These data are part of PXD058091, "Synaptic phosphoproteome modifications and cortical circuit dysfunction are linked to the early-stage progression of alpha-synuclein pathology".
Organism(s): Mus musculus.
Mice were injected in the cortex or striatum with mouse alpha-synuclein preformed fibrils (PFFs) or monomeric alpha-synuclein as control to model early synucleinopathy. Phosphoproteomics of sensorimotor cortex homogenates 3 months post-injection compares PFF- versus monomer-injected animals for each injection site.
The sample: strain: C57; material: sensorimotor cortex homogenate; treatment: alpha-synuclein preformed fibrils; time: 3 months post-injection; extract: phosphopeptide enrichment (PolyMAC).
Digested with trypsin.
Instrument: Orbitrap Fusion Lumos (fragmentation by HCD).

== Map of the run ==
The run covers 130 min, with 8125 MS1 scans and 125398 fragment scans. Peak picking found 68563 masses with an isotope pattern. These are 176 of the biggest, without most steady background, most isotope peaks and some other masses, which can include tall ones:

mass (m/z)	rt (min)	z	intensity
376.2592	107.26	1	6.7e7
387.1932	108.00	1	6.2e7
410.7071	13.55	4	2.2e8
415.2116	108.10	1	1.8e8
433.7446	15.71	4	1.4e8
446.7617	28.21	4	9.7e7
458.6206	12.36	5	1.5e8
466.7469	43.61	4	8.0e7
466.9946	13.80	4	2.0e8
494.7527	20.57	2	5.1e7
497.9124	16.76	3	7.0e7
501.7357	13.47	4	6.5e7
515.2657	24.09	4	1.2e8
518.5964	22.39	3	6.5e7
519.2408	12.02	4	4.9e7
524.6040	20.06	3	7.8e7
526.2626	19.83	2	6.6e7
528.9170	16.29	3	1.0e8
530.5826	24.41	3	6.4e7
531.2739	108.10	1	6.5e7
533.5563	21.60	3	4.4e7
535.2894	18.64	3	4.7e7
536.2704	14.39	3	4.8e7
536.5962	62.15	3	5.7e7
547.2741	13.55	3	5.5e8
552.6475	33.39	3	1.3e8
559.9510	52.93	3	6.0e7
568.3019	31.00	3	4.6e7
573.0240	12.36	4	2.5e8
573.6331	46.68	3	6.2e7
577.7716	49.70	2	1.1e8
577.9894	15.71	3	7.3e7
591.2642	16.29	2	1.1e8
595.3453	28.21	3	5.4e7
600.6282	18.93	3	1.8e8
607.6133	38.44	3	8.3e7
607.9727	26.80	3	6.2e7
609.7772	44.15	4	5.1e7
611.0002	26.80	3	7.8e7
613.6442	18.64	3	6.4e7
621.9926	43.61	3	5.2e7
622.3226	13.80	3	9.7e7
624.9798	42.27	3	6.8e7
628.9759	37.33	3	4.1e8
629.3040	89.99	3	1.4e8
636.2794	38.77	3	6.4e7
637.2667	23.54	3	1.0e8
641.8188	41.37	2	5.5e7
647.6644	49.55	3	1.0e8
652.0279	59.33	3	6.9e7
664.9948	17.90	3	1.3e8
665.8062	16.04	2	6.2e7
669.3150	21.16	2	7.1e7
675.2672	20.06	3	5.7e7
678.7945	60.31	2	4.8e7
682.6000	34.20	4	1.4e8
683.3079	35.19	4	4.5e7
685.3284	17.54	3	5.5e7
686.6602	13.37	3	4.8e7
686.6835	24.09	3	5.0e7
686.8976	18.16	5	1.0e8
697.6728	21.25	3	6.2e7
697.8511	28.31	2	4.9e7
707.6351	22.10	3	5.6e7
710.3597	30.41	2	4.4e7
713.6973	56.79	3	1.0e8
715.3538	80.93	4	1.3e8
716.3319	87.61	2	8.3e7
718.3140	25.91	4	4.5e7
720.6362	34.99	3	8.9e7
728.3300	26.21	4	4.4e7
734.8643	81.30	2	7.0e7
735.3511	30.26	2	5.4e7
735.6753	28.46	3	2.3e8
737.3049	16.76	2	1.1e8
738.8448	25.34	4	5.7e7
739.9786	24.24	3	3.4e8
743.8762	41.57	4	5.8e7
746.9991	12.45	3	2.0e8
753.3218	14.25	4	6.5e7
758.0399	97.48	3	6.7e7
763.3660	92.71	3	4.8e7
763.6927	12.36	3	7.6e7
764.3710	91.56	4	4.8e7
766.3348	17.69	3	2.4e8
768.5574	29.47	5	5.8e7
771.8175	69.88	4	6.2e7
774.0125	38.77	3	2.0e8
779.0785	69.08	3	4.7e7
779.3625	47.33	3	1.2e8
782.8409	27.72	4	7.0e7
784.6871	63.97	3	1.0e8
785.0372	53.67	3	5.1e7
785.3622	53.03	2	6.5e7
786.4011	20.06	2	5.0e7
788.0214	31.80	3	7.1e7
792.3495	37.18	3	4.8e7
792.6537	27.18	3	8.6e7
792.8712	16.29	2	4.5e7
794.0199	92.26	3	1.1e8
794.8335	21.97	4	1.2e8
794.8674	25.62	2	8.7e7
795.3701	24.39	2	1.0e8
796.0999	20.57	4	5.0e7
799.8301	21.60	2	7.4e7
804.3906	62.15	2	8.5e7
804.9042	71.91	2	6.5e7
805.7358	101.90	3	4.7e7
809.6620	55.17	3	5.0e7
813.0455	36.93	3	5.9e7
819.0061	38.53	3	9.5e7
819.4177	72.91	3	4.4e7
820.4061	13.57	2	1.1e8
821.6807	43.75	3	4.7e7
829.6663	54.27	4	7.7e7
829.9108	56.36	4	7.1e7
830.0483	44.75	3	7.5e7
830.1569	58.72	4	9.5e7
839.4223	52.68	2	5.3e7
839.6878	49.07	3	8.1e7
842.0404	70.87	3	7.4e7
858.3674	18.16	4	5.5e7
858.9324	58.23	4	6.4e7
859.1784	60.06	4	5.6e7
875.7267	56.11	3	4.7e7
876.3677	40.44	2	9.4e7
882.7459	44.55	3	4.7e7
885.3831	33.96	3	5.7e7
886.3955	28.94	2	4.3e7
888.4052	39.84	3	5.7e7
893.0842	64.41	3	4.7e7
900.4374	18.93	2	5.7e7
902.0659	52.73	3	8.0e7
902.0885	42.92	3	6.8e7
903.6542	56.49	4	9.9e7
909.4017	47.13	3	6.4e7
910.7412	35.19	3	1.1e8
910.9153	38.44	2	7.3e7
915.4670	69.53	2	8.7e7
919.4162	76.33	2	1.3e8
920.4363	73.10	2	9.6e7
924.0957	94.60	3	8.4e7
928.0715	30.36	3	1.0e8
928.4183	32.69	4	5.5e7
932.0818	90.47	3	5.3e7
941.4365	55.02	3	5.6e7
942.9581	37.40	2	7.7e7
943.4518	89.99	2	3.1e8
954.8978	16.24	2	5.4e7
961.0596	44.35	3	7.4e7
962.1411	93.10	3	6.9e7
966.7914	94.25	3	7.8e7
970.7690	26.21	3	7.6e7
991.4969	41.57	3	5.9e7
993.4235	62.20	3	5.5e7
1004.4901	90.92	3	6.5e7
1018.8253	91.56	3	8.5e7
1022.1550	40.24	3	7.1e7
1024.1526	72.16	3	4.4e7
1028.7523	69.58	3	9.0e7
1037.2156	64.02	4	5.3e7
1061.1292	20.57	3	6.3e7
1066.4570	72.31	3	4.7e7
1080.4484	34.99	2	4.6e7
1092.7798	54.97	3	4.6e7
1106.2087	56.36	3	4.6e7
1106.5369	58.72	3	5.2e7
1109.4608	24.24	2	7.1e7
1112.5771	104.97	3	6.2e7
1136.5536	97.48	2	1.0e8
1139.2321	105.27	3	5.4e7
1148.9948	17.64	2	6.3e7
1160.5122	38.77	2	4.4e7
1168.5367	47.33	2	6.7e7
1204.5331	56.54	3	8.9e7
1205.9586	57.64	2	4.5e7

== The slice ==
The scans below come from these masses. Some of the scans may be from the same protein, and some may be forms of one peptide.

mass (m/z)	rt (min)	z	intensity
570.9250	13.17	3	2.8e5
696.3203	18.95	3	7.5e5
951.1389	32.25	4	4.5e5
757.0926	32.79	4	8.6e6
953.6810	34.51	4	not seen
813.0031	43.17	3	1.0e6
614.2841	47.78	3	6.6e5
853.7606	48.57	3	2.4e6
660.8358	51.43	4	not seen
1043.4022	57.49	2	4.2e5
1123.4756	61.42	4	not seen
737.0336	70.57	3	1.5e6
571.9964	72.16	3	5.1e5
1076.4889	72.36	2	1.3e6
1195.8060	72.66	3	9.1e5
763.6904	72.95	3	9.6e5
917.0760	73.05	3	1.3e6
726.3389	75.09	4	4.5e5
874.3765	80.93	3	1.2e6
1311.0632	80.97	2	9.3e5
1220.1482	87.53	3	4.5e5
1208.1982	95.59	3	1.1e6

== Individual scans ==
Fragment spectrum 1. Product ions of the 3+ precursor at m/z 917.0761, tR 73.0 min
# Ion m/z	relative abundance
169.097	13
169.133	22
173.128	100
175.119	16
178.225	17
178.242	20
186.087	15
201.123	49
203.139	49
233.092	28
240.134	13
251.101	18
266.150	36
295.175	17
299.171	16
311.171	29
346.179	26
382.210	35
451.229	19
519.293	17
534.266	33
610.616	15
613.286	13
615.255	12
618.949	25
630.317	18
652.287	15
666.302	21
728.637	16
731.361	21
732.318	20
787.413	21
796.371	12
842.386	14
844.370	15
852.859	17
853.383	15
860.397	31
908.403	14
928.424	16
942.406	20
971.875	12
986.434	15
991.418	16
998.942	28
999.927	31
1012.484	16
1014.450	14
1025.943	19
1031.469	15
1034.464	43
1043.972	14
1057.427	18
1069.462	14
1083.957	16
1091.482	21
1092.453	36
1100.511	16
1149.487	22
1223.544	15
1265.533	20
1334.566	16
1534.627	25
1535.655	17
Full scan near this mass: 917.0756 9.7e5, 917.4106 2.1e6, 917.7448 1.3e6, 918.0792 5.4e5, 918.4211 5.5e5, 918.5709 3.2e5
Peak identities:
ion	m/z
y2	203.139
NAI internal	299.171
PVN internal	311.171
PVNA internal	382.210
b5-NH3	613.286
b5	630.317
b6	731.361
b13++	732.318
b7-H2O	842.386
b16-H3PO4++	852.859
b7	860.397
b18-NH3++	991.418
b18++	999.927
b9-NH3	1014.450
b9	1031.469
b20-NH3++	1083.957
b20++	1092.453
b23-NH3++	1265.533
b12	1334.566
b14	1534.627
Proposed peptides:
- KDKEETEGNESSEATS[Phospho]PVNAIYSLA	80%
- KDKEETEGNESSEAT[Phospho]SPVNAIYSLA	10%
Protein: Neurofascin (Nfasc, Q810U3)

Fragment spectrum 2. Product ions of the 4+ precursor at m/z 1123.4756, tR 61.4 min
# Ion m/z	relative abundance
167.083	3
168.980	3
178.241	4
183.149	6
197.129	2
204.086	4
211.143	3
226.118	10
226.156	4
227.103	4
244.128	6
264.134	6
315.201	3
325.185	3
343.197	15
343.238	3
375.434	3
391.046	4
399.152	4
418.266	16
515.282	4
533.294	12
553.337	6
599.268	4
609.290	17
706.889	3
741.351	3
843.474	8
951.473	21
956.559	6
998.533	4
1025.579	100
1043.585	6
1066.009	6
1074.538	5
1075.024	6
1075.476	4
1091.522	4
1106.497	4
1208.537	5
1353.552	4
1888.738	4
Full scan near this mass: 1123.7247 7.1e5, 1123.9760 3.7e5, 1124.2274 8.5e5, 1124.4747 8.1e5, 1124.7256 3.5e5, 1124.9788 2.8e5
Peak identities: none made
Proposed peptides: none found

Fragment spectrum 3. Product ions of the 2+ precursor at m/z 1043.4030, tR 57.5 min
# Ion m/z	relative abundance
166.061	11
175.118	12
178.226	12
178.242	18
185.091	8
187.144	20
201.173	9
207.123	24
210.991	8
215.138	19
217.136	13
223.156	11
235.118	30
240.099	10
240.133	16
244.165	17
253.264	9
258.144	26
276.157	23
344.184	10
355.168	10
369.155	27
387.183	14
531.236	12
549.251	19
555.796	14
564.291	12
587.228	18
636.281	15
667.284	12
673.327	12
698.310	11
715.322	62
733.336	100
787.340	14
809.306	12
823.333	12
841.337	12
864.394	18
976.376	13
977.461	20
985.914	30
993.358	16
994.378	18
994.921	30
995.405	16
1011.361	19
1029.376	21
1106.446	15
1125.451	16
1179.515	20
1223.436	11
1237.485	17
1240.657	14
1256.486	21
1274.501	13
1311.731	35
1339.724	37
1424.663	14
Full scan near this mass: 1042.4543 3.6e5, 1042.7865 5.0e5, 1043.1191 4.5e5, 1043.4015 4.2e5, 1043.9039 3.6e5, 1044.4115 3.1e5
Peak identities:
ion	m/z
y2-H2O	258.144
y2	276.157
y3-H2O	387.183
y5-H2O	531.236
y5	549.251
PSGSEE internal	587.228
y6	636.281
y7-H2O	715.322
y7	733.336
y14++	787.340
b7-H3PO4	809.306
y9	977.461
b9-H3PO4	1011.361
y11	1179.515
Proposed peptides:
- [Gln->pyro-Glu]-QS[Phospho]SFPHC[Carbamidomethyl]SDLMPSGSEEK	40%
- [Gln->pyro-Glu]-QSS[Phospho]FPHC[Carbamidomethyl]SDLMPSGSEEK	40%
- [Gln->pyro-Glu]-QSSFPHC[Carbamidomethyl]S[Phospho]DLMPSGSEEK	10%
Protein: Potassium voltage-gated channel subfamily A member 4 (Kcna4, Q61423)

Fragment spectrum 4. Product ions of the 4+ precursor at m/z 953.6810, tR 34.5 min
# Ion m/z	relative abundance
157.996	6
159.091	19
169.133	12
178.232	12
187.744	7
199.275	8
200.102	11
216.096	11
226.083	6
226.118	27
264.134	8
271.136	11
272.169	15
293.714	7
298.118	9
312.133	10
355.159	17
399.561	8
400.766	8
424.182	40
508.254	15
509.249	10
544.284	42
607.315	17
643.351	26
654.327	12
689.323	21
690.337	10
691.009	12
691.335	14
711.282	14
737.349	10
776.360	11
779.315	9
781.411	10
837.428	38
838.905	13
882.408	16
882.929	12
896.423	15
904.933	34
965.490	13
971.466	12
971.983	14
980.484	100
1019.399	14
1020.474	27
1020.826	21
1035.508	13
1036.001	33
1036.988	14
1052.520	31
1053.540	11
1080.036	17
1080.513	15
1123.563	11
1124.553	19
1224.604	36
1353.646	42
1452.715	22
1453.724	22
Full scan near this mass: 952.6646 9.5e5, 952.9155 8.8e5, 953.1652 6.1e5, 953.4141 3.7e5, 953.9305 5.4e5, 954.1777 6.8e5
Peak identities:
ion	m/z
QA internal	200.102
SQ internal	216.096
PQ internal	226.118
y5-NH3++	264.134
y2	272.169
b3-H2O	312.133
PQE internal	355.159
PVSSH internal	508.254
y5	544.284
PVSSHV internal	607.315
y6	643.351
y8	837.428
y16++	838.905
y9	965.490
y19-H2O++	971.466
y19-NH3++	971.983
y19++	980.484
b9	1019.399
y10-NH3	1035.508
y20-NH3++	1036.001
y10	1052.520
y21++	1080.036
y11	1123.563
y12	1224.604
y13	1353.646
y14	1452.715
y14 13C	1453.724
Proposed peptides:
- MTPQES[Phospho]PPASSSSSQAAQPVSSHVETASQGHVGSQPR	35%
- MT[Phospho]PQESPPASSSSSQAAQPVSSHVETASQGHVGSQPR	20%
- MTPQESPPASSSSS[Phospho]QAAQPVSSHVETASQGHVGSQPR	5%
- MTPQESPPAS[Phospho]SSSSQAAQPVSSHVETASQGHVGSQPR	5%
Protein: 5'-3' exoribonuclease 1 (Xrn1, P97789), if the peptide is right

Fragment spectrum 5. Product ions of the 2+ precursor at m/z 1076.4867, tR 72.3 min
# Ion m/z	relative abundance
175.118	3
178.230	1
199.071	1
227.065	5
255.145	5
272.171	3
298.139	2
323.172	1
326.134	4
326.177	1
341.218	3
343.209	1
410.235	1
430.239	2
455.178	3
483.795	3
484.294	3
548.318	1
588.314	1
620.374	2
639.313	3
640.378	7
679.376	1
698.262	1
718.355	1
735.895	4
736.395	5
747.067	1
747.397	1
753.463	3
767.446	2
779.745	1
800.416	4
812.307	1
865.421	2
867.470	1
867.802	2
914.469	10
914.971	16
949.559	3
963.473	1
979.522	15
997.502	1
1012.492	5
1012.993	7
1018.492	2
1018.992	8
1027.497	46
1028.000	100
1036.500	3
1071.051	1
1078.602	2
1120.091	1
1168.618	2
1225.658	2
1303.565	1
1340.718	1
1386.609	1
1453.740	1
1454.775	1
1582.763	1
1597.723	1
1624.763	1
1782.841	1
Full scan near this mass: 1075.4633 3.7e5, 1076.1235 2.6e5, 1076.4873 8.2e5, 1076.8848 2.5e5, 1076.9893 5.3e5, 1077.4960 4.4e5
Peak identities:
ion	m/z
y1	175.118
y2-NH3	255.145
y2	272.171
y3-NH3	326.177
y3	343.209
y4	430.239
y6	640.378
Proposed peptides:
- GPEPDTIIGYS[Phospho]GEDLPSAPR picked at isotope +1	30%
- GPEPDTIIGY[Phospho]SGEDLPSAPR picked at isotope +1	10%
- GPEPDT[Phospho]IIGYSGEDLPSAPR picked at isotope +1	10%
Protein: Neurofascin (Nfasc, Q810U3), if the peptide is right

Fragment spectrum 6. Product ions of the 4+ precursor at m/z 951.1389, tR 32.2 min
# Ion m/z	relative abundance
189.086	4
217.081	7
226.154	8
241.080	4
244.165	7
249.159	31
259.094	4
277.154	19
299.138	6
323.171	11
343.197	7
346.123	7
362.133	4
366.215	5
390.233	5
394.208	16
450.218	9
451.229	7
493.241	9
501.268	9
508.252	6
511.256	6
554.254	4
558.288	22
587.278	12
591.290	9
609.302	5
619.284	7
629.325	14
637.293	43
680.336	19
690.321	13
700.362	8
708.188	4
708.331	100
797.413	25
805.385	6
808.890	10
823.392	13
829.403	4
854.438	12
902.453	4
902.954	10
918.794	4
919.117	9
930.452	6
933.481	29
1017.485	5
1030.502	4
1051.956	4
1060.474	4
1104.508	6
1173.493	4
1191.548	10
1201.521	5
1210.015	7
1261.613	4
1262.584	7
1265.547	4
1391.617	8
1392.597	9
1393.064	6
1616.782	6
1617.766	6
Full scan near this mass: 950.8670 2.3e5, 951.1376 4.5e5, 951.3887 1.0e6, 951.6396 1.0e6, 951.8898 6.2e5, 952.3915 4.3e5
Peak identities:
ion	m/z
a2	249.159
b2	277.154
y4	450.218
y5	587.278
y6	700.362
y15++	808.890
y7	829.403
y8	930.452
y9	1017.485
y10	1104.508
y11	1191.548
y22++	1210.015
y12	1262.584
y23-NH3++	1265.547
y13	1391.617
y15	1616.782
Proposed peptides:
- IYYS[Phospho]EETSSDQGNEDEEEPKEASSSTELHSSEK	20%
- IYYSEETS[Phospho]SDQGNEDEEEPKEASSSTELHSSEK	20%
- IYYSEETSS[Phospho]DQGNEDEEEPKEASSSTELHSSEK	20%
- IYY[Phospho]SEETSSDQGNEDEEEPKEASSSTELHSSEK	15%
Protein: 1-phosphatidylinositol 4,5-bisphosphate phosphodiesterase gamma-1 (Plcg1, Q62077), if the peptide is right

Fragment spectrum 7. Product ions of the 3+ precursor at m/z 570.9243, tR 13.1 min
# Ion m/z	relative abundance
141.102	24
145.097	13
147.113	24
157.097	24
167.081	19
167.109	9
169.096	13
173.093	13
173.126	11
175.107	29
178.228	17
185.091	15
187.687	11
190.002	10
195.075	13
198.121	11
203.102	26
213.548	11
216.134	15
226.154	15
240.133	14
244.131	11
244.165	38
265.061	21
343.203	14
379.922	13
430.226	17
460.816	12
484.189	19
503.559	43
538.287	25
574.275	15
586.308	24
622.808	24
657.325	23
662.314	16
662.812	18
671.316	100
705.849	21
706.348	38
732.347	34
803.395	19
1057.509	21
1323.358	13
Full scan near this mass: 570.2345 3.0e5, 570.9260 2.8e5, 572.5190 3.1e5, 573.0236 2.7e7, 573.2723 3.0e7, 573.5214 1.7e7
Peak identities:
ion	m/z
y1	147.113
a2	175.107
b2-H2O	185.091
b2	203.102
y2-H2O	244.131
y4	430.226
y15+++	503.559
y12++	574.275
y13++	622.808
y14-H3PO4++	657.325
y15-H3PO4++	705.849
y8	732.347
y9	803.395
Proposed peptides:
- TTPS[Phospho]PTDKASGASPADK	95%
Protein: OTU domain-containing protein 7A (Otud7a, Q8R554)

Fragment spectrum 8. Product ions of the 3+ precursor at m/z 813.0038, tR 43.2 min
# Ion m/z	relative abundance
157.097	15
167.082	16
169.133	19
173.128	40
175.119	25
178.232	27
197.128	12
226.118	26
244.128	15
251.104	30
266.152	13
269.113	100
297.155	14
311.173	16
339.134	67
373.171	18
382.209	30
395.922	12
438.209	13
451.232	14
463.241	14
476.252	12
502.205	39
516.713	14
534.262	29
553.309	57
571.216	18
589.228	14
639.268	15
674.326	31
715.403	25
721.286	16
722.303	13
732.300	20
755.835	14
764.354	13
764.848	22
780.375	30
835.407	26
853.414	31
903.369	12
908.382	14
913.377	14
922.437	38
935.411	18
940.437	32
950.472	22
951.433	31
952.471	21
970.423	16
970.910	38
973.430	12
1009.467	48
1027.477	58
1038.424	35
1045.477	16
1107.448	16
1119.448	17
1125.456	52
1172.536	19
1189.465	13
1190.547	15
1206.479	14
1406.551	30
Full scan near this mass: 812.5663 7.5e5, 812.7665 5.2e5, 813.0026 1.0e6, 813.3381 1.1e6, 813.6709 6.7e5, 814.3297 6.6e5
Peak identities:
ion	m/z
b2-H2O	226.118
b2	244.128
y2-H2O	251.104
y2	269.113
PVN internal	311.173
b3	373.171
PVNA internal	382.209
b4	502.205
b9++	516.713
b6	732.300
b8	903.369
y8-NH3	913.377
b10	1119.448
b11-NH3	1189.465
b11	1206.479
b13	1406.551
Proposed peptides:
- DKEETEGNESSEATS[Phospho]PVNAIYS	80%
- DKEETEGNESSEAT[Phospho]SPVNAIYS	5%
Protein: Neurofascin (Nfasc, Q810U3)

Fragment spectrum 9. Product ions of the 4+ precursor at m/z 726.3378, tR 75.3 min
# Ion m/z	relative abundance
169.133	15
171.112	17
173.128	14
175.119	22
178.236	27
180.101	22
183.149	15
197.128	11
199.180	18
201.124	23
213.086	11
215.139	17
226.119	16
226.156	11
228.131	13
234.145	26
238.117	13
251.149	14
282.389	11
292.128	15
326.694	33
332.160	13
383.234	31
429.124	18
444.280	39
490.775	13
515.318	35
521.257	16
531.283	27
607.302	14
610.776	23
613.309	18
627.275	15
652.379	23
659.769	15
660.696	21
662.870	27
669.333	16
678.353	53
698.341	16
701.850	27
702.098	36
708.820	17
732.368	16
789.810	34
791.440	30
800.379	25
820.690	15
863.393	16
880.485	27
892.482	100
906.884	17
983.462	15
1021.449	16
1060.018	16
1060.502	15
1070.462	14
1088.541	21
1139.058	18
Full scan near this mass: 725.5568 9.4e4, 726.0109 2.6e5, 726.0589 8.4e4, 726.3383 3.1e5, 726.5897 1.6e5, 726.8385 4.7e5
Peak identities:
ion	m/z
b2-CH4SO	197.128
y2	234.145
y6++	326.694
PFS internal	332.160
y7++	383.234
y4	444.280
y5	515.318
b11-H3PO4++	610.776
y6	652.379
b11++	659.769
y12++	662.870
parent-H3PO4++++	701.850
parent-H3PO4++++ 13C	702.098
b13++	789.810
b7-H3PO4	800.379
y8	880.485
Proposed peptides:
- LM[Oxidation]GQRES[Phospho]PAHDMEPFSIDLHAPLSK	85%
Protein: Endosomal/lysosomal proton channel TMEM175 (Tmem175, Q9CXY1)

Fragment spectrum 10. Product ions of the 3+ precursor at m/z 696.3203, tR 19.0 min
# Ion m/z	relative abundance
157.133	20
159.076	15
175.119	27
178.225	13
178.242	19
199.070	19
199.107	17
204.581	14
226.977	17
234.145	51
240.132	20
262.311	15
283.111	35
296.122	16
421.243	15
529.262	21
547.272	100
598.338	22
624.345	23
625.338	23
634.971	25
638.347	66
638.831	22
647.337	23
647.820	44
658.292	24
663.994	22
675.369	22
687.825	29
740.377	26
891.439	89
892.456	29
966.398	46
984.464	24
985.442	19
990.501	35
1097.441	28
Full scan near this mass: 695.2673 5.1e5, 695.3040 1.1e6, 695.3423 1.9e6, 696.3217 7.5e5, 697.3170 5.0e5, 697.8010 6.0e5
Peak identities:
ion	m/z
a2	157.133
y2	234.145
y5-H2O	529.262
y5	547.272
y6	675.369
b7-H3PO4	740.377
y8	891.439
b8	966.398
y9	990.501
b9	1097.441
Proposed peptides:
- ALS[Phospho]RSNEQMVSEKPSESK	45%
- ALSRS[Phospho]NEQMVSEKPSESK	45%
Protein: Calpastatin (Cast, P51125)

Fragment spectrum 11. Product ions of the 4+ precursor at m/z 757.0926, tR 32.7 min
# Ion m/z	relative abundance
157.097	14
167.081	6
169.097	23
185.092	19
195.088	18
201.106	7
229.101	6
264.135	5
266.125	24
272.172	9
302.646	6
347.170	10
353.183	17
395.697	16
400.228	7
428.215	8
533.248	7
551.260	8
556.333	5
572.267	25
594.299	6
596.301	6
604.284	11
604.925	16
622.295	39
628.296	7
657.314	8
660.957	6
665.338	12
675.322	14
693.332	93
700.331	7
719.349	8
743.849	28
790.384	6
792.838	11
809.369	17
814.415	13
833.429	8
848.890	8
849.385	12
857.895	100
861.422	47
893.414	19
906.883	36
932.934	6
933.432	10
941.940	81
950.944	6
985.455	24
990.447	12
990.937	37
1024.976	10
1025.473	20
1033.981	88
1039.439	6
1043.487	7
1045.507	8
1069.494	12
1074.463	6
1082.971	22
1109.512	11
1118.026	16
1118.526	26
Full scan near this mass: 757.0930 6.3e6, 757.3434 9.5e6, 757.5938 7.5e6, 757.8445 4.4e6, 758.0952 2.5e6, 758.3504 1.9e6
Peak identities:
ion	m/z
PS-CO internal	157.097
PS-H2O internal	167.081
AP internal	169.097
PS internal	185.092
b2	195.088
PM-CO internal	201.106
PM internal	229.101
b3	266.125
y2	272.172
b7-H2O++	302.646
b8++	347.170
PAPS internal	353.183
b9++	395.697
y3	400.228
PSTAA internal	428.215
b6-H2O	533.248
b6	551.260
y4	556.333
a7	594.299
b7-H2O	604.284
y15+++	604.925
b7	622.295
y17+++	660.957
a8	665.338
b8-H2O	675.322
b8	693.332
y12-H3PO4++	700.331
y13-H3PO4++	743.849
b9	790.384
y13++	792.838
y14-H3PO4++	809.369
y6	814.415
a10	833.429
y15-H3PO4++	857.895
b10	861.422
y16-H3PO4++	893.414
y15++	906.883
y17-H3PO4++	941.940
y18-H3PO4++	985.455
y17++	990.937
y19-H3PO4++	1033.981
b12	1045.507
y20-H3PO4++	1069.494
y19-NH3++	1074.463
y19++	1082.971
y21-H3PO4++	1118.026
y21-H3PO4++ 13C	1118.526
Proposed peptides:
- GHAPSTAAPAPSPAPMSSS[Phospho]VQSDEERQPR	35%
- GHAPSTAAPAPSPAPMSS[Phospho]SVQSDEERQPR	35%
- GHAPSTAAPAPSPAPMSSSVQS[Phospho]DEERQPR	20%
Protein: Transmembrane protein 163 (Tmem163, Q8C996)

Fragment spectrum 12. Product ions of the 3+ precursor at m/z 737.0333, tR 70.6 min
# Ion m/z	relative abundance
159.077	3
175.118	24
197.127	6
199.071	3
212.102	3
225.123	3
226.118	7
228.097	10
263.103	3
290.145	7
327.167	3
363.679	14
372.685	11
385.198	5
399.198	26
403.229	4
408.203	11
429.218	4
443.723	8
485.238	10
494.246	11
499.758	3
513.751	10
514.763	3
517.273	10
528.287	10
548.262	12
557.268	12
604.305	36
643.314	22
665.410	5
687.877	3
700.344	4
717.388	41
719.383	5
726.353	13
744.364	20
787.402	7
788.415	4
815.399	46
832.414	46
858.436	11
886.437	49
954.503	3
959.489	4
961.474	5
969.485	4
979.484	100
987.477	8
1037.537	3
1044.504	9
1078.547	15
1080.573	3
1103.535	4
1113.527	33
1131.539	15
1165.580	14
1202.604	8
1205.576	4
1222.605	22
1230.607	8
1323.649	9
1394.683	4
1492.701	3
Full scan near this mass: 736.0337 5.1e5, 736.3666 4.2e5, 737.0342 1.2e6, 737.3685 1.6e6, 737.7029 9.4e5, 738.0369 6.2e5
Peak identities:
ion	m/z
GT internal	159.077
y1	175.118
FD internal	263.103
y2	290.145
b8-H2O++	363.679
b8++	372.685
b9-H2O++	399.198
y3	403.229
b9++	408.203
b5	429.218
b10++	443.723
b11-H2O++	485.238
b11++	494.246
b12-H2O++	513.751
y4	517.273
b6	528.287
b13-H2O++	557.268
y5	604.305
b7	643.314
y6	717.388
b8-H2O	726.353
b8	744.364
a9	787.402
b9	815.399
y7	832.414
a10	858.436
b10	886.437
a11	959.489
y8-H2O	961.474
y8	979.484
b11	987.477
b12	1044.504
y9	1078.547
a13	1103.535
b13-H2O	1113.527
b13	1131.539
y10	1165.580
a14	1202.604
y11-NH3	1205.576
y11	1222.605
b14	1230.607
y12	1323.649
y13	1394.683
b16	1492.701
Proposed peptides:
- RGTGGVDTAATGSVFDISNLDR	99%
Protein: Creatine kinase U-type, mitochondrial (Ckmt1, P30275)

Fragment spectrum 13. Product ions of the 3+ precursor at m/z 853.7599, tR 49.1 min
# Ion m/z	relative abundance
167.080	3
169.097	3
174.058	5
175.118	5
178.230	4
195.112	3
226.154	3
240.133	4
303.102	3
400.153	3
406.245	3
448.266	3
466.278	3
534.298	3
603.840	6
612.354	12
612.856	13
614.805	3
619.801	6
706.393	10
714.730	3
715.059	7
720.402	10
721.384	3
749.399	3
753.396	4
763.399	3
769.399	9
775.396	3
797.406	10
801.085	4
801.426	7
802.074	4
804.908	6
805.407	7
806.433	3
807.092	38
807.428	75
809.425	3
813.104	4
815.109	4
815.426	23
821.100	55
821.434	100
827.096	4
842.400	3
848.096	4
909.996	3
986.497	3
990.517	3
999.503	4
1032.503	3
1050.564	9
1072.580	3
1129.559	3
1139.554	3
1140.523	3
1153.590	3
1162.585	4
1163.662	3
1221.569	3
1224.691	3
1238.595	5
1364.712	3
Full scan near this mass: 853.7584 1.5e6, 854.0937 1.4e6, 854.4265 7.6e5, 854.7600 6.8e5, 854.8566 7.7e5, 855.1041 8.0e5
Peak identities:
ion	m/z
b1	174.058
y1	175.118
b2	303.102
b3	400.153
y4-H2O	448.266
y4	466.278
y12-NH3++	603.840
y12++	612.354
y12++ 13C	612.856
b11-H3PO4++	619.801
parent-H3PO4+++	821.100
parent-H3PO4+++ 13C	821.434
b11-H3PO4	1238.595
Proposed peptides:
- [Acetyl]-MEPALGSERRS[Phospho]PPGPGVPRPPPR	80%
- [Acetyl]-MEPALGS[Phospho]ERRSPPGPGVPRPPPR	5%
Protein: Transmembrane protein 163 (Tmem163, Q8C996)

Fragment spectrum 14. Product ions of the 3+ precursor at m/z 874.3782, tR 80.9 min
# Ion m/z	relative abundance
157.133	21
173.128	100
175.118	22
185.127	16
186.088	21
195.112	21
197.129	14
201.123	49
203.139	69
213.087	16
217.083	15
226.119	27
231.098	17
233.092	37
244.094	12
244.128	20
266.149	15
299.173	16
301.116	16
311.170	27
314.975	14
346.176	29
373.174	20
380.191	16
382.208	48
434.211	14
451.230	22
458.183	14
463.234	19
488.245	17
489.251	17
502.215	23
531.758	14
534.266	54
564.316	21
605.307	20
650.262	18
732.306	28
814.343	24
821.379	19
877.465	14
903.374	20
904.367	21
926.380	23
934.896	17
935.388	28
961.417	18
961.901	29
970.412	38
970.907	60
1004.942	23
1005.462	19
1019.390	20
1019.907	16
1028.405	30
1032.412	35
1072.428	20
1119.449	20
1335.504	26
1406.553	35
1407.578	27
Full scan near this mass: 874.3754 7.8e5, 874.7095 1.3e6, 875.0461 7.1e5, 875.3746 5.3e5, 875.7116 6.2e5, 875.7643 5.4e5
Peak identities:
ion	m/z
y2-H2O	185.127
y2	203.139
b2-H2O	226.119
b2	244.128
NAI internal	299.173
EGN internal	301.116
PVN internal	311.170
b3	373.174
PVNA internal	382.208
b4	502.215
b6	732.306
b8	903.374
b19-H2O++	1019.390
b19-NH3++	1019.907
b19++	1028.405
b9	1032.412
b10	1119.449
b12	1335.504
b13	1406.553
Proposed peptides:
- DKEETEGNESSEATS[Phospho]PVNAIYSLA	85%
Protein: Neurofascin (Nfasc, Q810U3)

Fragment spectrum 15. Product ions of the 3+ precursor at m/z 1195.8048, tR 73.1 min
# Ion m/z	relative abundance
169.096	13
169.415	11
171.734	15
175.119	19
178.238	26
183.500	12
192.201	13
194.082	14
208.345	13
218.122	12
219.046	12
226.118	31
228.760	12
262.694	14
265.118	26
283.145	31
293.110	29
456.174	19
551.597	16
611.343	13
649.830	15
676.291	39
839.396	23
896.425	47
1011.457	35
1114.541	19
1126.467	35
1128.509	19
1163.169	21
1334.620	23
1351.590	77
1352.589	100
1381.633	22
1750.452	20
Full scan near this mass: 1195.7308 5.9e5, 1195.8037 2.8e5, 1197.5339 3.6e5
Peak identities:
ion	m/z
y1	175.119
a2	283.145
PQDD internal	456.174
y14++	676.291
y9	839.396
y10	896.425
y11	1011.457
y12	1126.467
y14	1351.590
y14 13C	1352.589
Proposed peptides:
- FYYS[Phospho]EEDHGDGC[Carbamidomethyl]SYTDLLPQDDGGGGGYSSVR picked at isotope +2	20%
- FYYSEEDHGDGC[Carbamidomethyl]S[Phospho]YTDLLPQDDGGGGGYSSVR picked at isotope +2	15%
- FYYSEEDHGDGC[Carbamidomethyl]SYT[Phospho]DLLPQDDGGGGGYSSVR picked at isotope +2	5%
- FY[Phospho]YSEEDHGDGC[Carbamidomethyl]SYTDLLPQDDGGGGGYSSVR picked at isotope +2	5%
Protein: Potassium voltage-gated channel subfamily A member 4 (Kcna4, Q61423), if the peptide is right

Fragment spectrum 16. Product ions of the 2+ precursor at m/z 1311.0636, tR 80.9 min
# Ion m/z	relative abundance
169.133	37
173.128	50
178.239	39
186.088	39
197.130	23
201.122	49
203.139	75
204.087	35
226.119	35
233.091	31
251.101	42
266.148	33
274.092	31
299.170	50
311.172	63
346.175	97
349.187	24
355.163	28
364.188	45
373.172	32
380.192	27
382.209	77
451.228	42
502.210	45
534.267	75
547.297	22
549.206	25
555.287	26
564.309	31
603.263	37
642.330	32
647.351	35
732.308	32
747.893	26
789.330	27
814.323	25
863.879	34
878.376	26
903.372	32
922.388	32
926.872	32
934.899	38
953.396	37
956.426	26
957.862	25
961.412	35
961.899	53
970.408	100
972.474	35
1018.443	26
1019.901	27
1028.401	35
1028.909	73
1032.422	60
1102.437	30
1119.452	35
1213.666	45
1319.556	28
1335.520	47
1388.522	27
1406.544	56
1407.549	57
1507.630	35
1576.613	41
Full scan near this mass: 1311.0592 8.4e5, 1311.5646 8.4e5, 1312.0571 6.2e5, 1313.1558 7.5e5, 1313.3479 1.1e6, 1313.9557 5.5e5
The same neutral mass as scan 14, at another charge and at about the same time. Shared peaks include that scan's b6, b8, b9, b10, b12, b13, b19++ and y2.
Peak identities:
ion	m/z
y2	203.139
b2-H2O	226.119
NAI internal	299.170
PVN internal	311.172
IYS-H2O internal	346.175
b3-H2O	355.163
IYS internal	364.188
b3	373.172
PVNA internal	382.209
b4	502.210
b5	603.263
b6	732.308
b7	789.330
b8	903.372
b17-H2O++	926.872
b19-NH3++	1019.901
b19++	1028.401
b19++ 13C	1028.909
b9	1032.422
b10-NH3	1102.437
b10	1119.452
b12	1335.520
b13-H2O	1388.522
b13	1406.544
b13 13C	1407.549
b14	1507.630
b15-H3PO4	1576.613
Proposed peptides:
- DKEETEGNESSEATS[Phospho]PVNAIYSLA	95%
Protein: Neurofascin (Nfasc, Q810U3)

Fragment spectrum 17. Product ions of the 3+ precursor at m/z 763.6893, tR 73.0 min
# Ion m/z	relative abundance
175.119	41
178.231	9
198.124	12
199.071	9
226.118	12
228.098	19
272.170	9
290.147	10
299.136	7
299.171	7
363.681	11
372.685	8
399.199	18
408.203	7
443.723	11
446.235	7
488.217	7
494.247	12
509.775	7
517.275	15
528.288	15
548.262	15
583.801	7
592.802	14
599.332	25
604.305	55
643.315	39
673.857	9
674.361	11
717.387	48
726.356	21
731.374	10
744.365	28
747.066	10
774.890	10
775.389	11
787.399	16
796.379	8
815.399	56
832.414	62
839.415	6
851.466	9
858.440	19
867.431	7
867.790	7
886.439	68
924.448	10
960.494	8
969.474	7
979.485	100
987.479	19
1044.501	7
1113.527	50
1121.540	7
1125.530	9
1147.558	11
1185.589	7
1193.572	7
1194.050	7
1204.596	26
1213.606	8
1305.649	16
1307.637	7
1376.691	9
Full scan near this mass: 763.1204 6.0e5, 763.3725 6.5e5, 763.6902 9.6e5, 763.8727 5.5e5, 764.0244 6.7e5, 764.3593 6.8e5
Against scan 12, the neutral mass is about 79.97 Da heavier. The peaks in common include scan 12's b12, y1, y2, y4, y5, y6, y7 and y8.
Peak identities:
ion	m/z
y1	175.119
y2	290.147
b8-H2O++	363.681
b8++	372.685
b9-H2O++	399.199
b9++	408.203
b10++	443.723
b11++	494.247
y4	517.275
b6	528.288
y5	604.305
b7	643.315
y6	717.387
b8-H2O	726.356
b8	744.365
y15-H3PO4++	774.890
y15-H3PO4++ 13C	775.389
a9	787.399
b9	815.399
y7	832.414
a10	858.440
b10	886.439
b11-H2O	969.474
y8	979.485
b11	987.479
b12	1044.501
b13-H3PO4	1113.527
y11-H3PO4	1204.596
y12-H3PO4	1305.649
y13-H3PO4	1376.691
Proposed peptides:
- RGTGGVDTAATGS[Phospho]VFDISNLDR	99%
Protein: Creatine kinase U-type, mitochondrial (Ckmt1, P30275)

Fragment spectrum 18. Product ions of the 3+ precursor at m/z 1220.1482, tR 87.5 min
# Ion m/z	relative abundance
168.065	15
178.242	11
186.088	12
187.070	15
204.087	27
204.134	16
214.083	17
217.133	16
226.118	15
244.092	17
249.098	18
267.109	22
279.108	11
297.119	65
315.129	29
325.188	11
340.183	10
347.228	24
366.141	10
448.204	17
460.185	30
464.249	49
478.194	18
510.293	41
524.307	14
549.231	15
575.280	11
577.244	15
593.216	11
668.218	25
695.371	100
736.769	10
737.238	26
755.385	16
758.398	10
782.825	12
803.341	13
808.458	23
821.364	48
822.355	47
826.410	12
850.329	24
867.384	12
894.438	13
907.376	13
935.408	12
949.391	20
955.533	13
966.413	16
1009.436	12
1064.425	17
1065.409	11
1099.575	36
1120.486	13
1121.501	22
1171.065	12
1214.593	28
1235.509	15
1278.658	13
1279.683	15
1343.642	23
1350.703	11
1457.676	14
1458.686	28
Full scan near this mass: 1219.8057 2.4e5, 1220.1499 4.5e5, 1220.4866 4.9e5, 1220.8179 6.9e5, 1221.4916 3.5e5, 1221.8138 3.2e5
Peak identities:
ion	m/z
GEG internal	244.092
EGQ-H2O internal	297.119
EGQ internal	315.129
y3	347.228
y4	510.293
y6	695.371
y7	808.458
y8	955.533
y10	1099.575
y11	1214.593
y12	1343.642
y13	1457.676
Proposed peptides:
- QQES[Phospho]DDS[Phospho]LVDYGEGGEGQFNEDGSFIGQYTVK	65%
- QQES[Phospho]DDSLVDY[Phospho]GEGGEGQFNEDGSFIGQYTVK	10%
- QQESDDS[Phospho]LVDY[Phospho]GEGGEGQFNEDGSFIGQYTVK	10%
Protein: Neurofascin (Nfasc, Q810U3)

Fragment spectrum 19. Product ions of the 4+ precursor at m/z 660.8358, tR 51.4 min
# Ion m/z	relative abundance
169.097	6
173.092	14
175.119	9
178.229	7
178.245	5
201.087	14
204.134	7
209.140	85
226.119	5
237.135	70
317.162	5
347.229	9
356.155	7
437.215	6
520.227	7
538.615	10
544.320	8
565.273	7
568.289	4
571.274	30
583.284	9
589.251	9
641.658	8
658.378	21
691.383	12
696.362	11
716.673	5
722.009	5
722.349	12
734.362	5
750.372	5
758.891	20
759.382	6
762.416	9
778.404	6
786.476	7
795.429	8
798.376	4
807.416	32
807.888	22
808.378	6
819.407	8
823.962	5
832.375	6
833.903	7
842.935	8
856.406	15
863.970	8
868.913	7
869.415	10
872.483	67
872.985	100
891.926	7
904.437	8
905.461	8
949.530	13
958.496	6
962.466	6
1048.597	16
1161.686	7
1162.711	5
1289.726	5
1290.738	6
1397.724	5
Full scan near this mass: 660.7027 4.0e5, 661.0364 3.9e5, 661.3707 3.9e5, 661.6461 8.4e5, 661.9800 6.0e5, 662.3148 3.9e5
Peak identities:
ion	m/z
y1	175.119
b4	520.227
y4	544.320
b5-H2O	589.251
y5	691.383
y6	762.416
b7	832.375
b15++	868.913
b15++ 13C	869.415
b16++	904.437
y9-NH3	958.496
Proposed peptides:
- RS[Phospho]PVSPQLQQQHQAAAAAFLQQR	85%
Protein: Cytoplasmic polyadenylation element-binding protein 2 (Cpeb2, Q812E0)
Likely co-fragmented peptide: HVPGGGSVQIVYKPVDLSK [z=3] - b2 237.135, y3 347.229, y6 658.378, y7 786.476, b9 819.407, y8 949.530, y9 1048.597, y10 1161.686

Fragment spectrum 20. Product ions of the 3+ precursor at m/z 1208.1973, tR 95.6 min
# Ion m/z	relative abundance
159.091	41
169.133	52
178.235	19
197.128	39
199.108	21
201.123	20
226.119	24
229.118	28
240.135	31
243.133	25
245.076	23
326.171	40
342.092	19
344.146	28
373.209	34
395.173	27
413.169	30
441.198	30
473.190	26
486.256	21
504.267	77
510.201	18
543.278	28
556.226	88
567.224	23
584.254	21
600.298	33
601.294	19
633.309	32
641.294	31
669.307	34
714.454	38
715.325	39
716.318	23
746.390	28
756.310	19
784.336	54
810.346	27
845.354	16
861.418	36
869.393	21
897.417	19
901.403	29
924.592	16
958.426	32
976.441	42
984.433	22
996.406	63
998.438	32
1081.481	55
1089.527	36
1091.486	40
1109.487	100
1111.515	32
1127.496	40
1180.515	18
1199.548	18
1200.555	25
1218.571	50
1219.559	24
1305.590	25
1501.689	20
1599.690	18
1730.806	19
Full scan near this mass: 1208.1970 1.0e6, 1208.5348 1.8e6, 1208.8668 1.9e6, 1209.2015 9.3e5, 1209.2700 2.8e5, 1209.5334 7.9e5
Peak identities:
ion	m/z
W immonium	159.091
PV-CO internal	169.133
PV internal	197.128
a2	199.108
VE-CO internal	201.123
VE internal	229.118
y2-H2O	243.133
ED internal	245.076
PVE internal	326.171
VED internal	344.146
b3-H2O	395.173
PVED internal	441.198
EDDI internal	473.190
y4-H2O	486.256
y4	504.267
b4-H2O	510.201
PVEDD internal	556.226
b5-H2O	567.224
y5	633.309
PVEDDI internal	669.307
y6	746.390
b7-H2O	810.346
y7	861.418
y8-H2O	958.426
y8	976.441
b9-H2O	996.406
y9	1089.527
b10-H2O	1109.487
b10	1127.496
y21-H3PO4++	1199.548
y10-H2O	1200.555
y10	1218.571
b12-H2O	1305.590
y13-H3PO4	1501.689
Proposed peptides:
- EPWDGKDGELPVEDDIDLS[Phospho]DVELDDLEKDEL	90%
Protein: Protein disulfide-isomerase A6 (Pdia6, Q922R8)

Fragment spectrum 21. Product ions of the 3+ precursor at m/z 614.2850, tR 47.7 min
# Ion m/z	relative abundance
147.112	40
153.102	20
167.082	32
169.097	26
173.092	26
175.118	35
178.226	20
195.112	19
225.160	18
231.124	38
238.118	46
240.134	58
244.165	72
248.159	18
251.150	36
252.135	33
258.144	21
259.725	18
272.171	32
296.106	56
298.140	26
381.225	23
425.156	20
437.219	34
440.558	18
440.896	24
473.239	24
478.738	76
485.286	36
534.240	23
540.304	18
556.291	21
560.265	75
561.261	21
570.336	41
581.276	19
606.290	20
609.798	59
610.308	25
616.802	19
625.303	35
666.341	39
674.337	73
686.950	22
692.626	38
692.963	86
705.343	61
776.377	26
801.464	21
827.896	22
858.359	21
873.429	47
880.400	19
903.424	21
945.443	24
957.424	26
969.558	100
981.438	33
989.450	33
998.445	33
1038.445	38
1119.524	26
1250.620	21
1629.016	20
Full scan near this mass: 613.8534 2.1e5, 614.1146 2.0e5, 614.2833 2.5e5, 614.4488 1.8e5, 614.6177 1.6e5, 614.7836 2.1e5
Peak identities: none made
Proposed peptides: none found

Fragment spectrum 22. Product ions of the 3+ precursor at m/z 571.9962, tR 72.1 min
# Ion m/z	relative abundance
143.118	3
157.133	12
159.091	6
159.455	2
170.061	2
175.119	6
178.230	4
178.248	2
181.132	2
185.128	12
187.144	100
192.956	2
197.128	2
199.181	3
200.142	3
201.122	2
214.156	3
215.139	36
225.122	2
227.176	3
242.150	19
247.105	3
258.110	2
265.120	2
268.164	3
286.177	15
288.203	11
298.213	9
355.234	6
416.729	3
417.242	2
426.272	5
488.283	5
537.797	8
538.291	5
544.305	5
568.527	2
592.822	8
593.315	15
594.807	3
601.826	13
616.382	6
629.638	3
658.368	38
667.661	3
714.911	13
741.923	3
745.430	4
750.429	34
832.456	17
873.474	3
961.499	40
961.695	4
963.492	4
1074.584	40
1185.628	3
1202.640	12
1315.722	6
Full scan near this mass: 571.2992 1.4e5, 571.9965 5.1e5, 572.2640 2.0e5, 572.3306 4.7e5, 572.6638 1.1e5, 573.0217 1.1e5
Peak identities:
ion	m/z
LA-CO internal	157.133
y1	175.119
LA internal	185.128
a2	187.144
b2-H2O	197.128
IL-CO internal	199.181
KA internal	200.142
LQ-CO internal	214.156
b2	215.139
IL internal	227.176
LQ internal	242.150
b3-H2O	268.164
b3	286.177
y2	288.203
LAI internal	298.213
ILQ internal	355.234
y7++	416.729
y3	417.242
AILQ internal	426.272
y4	488.283
y9++	537.797
y10-H2O++	592.822
y10-NH3++	593.315
y10++	601.826
y5	616.382
y11++	658.368
y12++	714.911
y13-NH3++	741.923
y6	745.430
y13++	750.429
y7	832.456
y8	961.499
y9	1074.584
y10-NH3	1185.628
y10	1202.640
y11	1315.722
Proposed peptides:
- TLAILQIESEKAELR	99%
Protein: NADH dehydrogenase [ubiquinone] 1 beta subcomplex subunit 5, mitochondrial (Ndufb5, Q9CQH3)

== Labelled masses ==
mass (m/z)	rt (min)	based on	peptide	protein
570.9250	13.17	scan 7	TTPS[Phospho]PTDKASGASPADK	Otud7a
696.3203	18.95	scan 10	ALS[Phospho]RSNEQMVSEKPSESK (site uncertain)	Cast
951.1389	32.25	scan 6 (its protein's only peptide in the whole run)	IYYS[Phospho]EETSSDQGNEDEEEPKEASSSTELHSSEK (only a guess)	Plcg1, if the peptide is right (rests on one peptide)
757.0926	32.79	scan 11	GHAPSTAAPAPSPAPMSSS[Phospho]VQSDEERQPR (site uncertain)	Tmem163
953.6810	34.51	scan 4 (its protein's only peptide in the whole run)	MTPQES[Phospho]PPASSSSSQAAQPVSSHVETASQGHVGSQPR (only a guess)	Xrn1, if the peptide is right (rests on one peptide)
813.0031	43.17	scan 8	DKEETEGNESSEATS[Phospho]PVNAIYS (site uncertain)	Nfasc
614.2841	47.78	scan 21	unassigned	-
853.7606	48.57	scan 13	[Acetyl]-MEPALGSERRS[Phospho]PPGPGVPRPPPR (site uncertain)	Tmem163
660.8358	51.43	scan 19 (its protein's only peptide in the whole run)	RS[Phospho]PVSPQLQQQHQAAAAAFLQQR	Cpeb2 (rests on one peptide)
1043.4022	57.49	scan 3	[Gln->pyro-Glu]-QS[Phospho]SFPHC[Carbamidomethyl]SDLMPSGSEEK (site uncertain)	Kcna4
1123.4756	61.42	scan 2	unassigned	-
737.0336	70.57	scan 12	RGTGGVDTAATGSVFDISNLDR	Ckmt1
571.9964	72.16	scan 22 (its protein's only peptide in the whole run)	TLAILQIESEKAELR	Ndufb5 (rests on one peptide)
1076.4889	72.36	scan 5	GPEPDTIIGYS[Phospho]GEDLPSAPR picked at isotope +1 (only a guess)	Nfasc, if the peptide is right
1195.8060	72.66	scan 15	FYYS[Phospho]EEDHGDGC[Carbamidomethyl]SYTDLLPQDDGGGGGYSSVR picked at isotope +2 (only a guess)	Kcna4, if the peptide is right
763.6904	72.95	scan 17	RGTGGVDTAATGS[Phospho]VFDISNLDR	Ckmt1
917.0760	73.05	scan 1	KDKEETEGNESSEATS[Phospho]PVNAIYSLA (site uncertain)	Nfasc
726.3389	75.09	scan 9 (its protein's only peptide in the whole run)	LM[Oxidation]GQRES[Phospho]PAHDMEPFSIDLHAPLSK	Tmem175 (rests on one peptide)
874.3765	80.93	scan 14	DKEETEGNESSEATS[Phospho]PVNAIYSLA	Nfasc
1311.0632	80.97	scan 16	DKEETEGNESSEATS[Phospho]PVNAIYSLA	Nfasc
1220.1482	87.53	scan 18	QQES[Phospho]DDS[Phospho]LVDYGEGGEGQFNEDGSFIGQYTVK (site uncertain)	Nfasc
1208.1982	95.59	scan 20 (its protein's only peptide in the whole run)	EPWDGKDGELPVEDDIDLS[Phospho]DVELDDLEKDEL	Pdia6 (rests on one peptide)

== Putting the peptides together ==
- Scans 1, 8, 14, 16 and 18: 4 peptides of Neurofascin (Nfasc, Q810U3). These scans cover residues 1184-1240 of its 1240 residues. Scan 5 may belong here too.
- Scans 11 and 13: 2 peptides of Transmembrane protein 163 (Tmem163, Q8C996). These scans cover residues 1-52 of its 288 residues.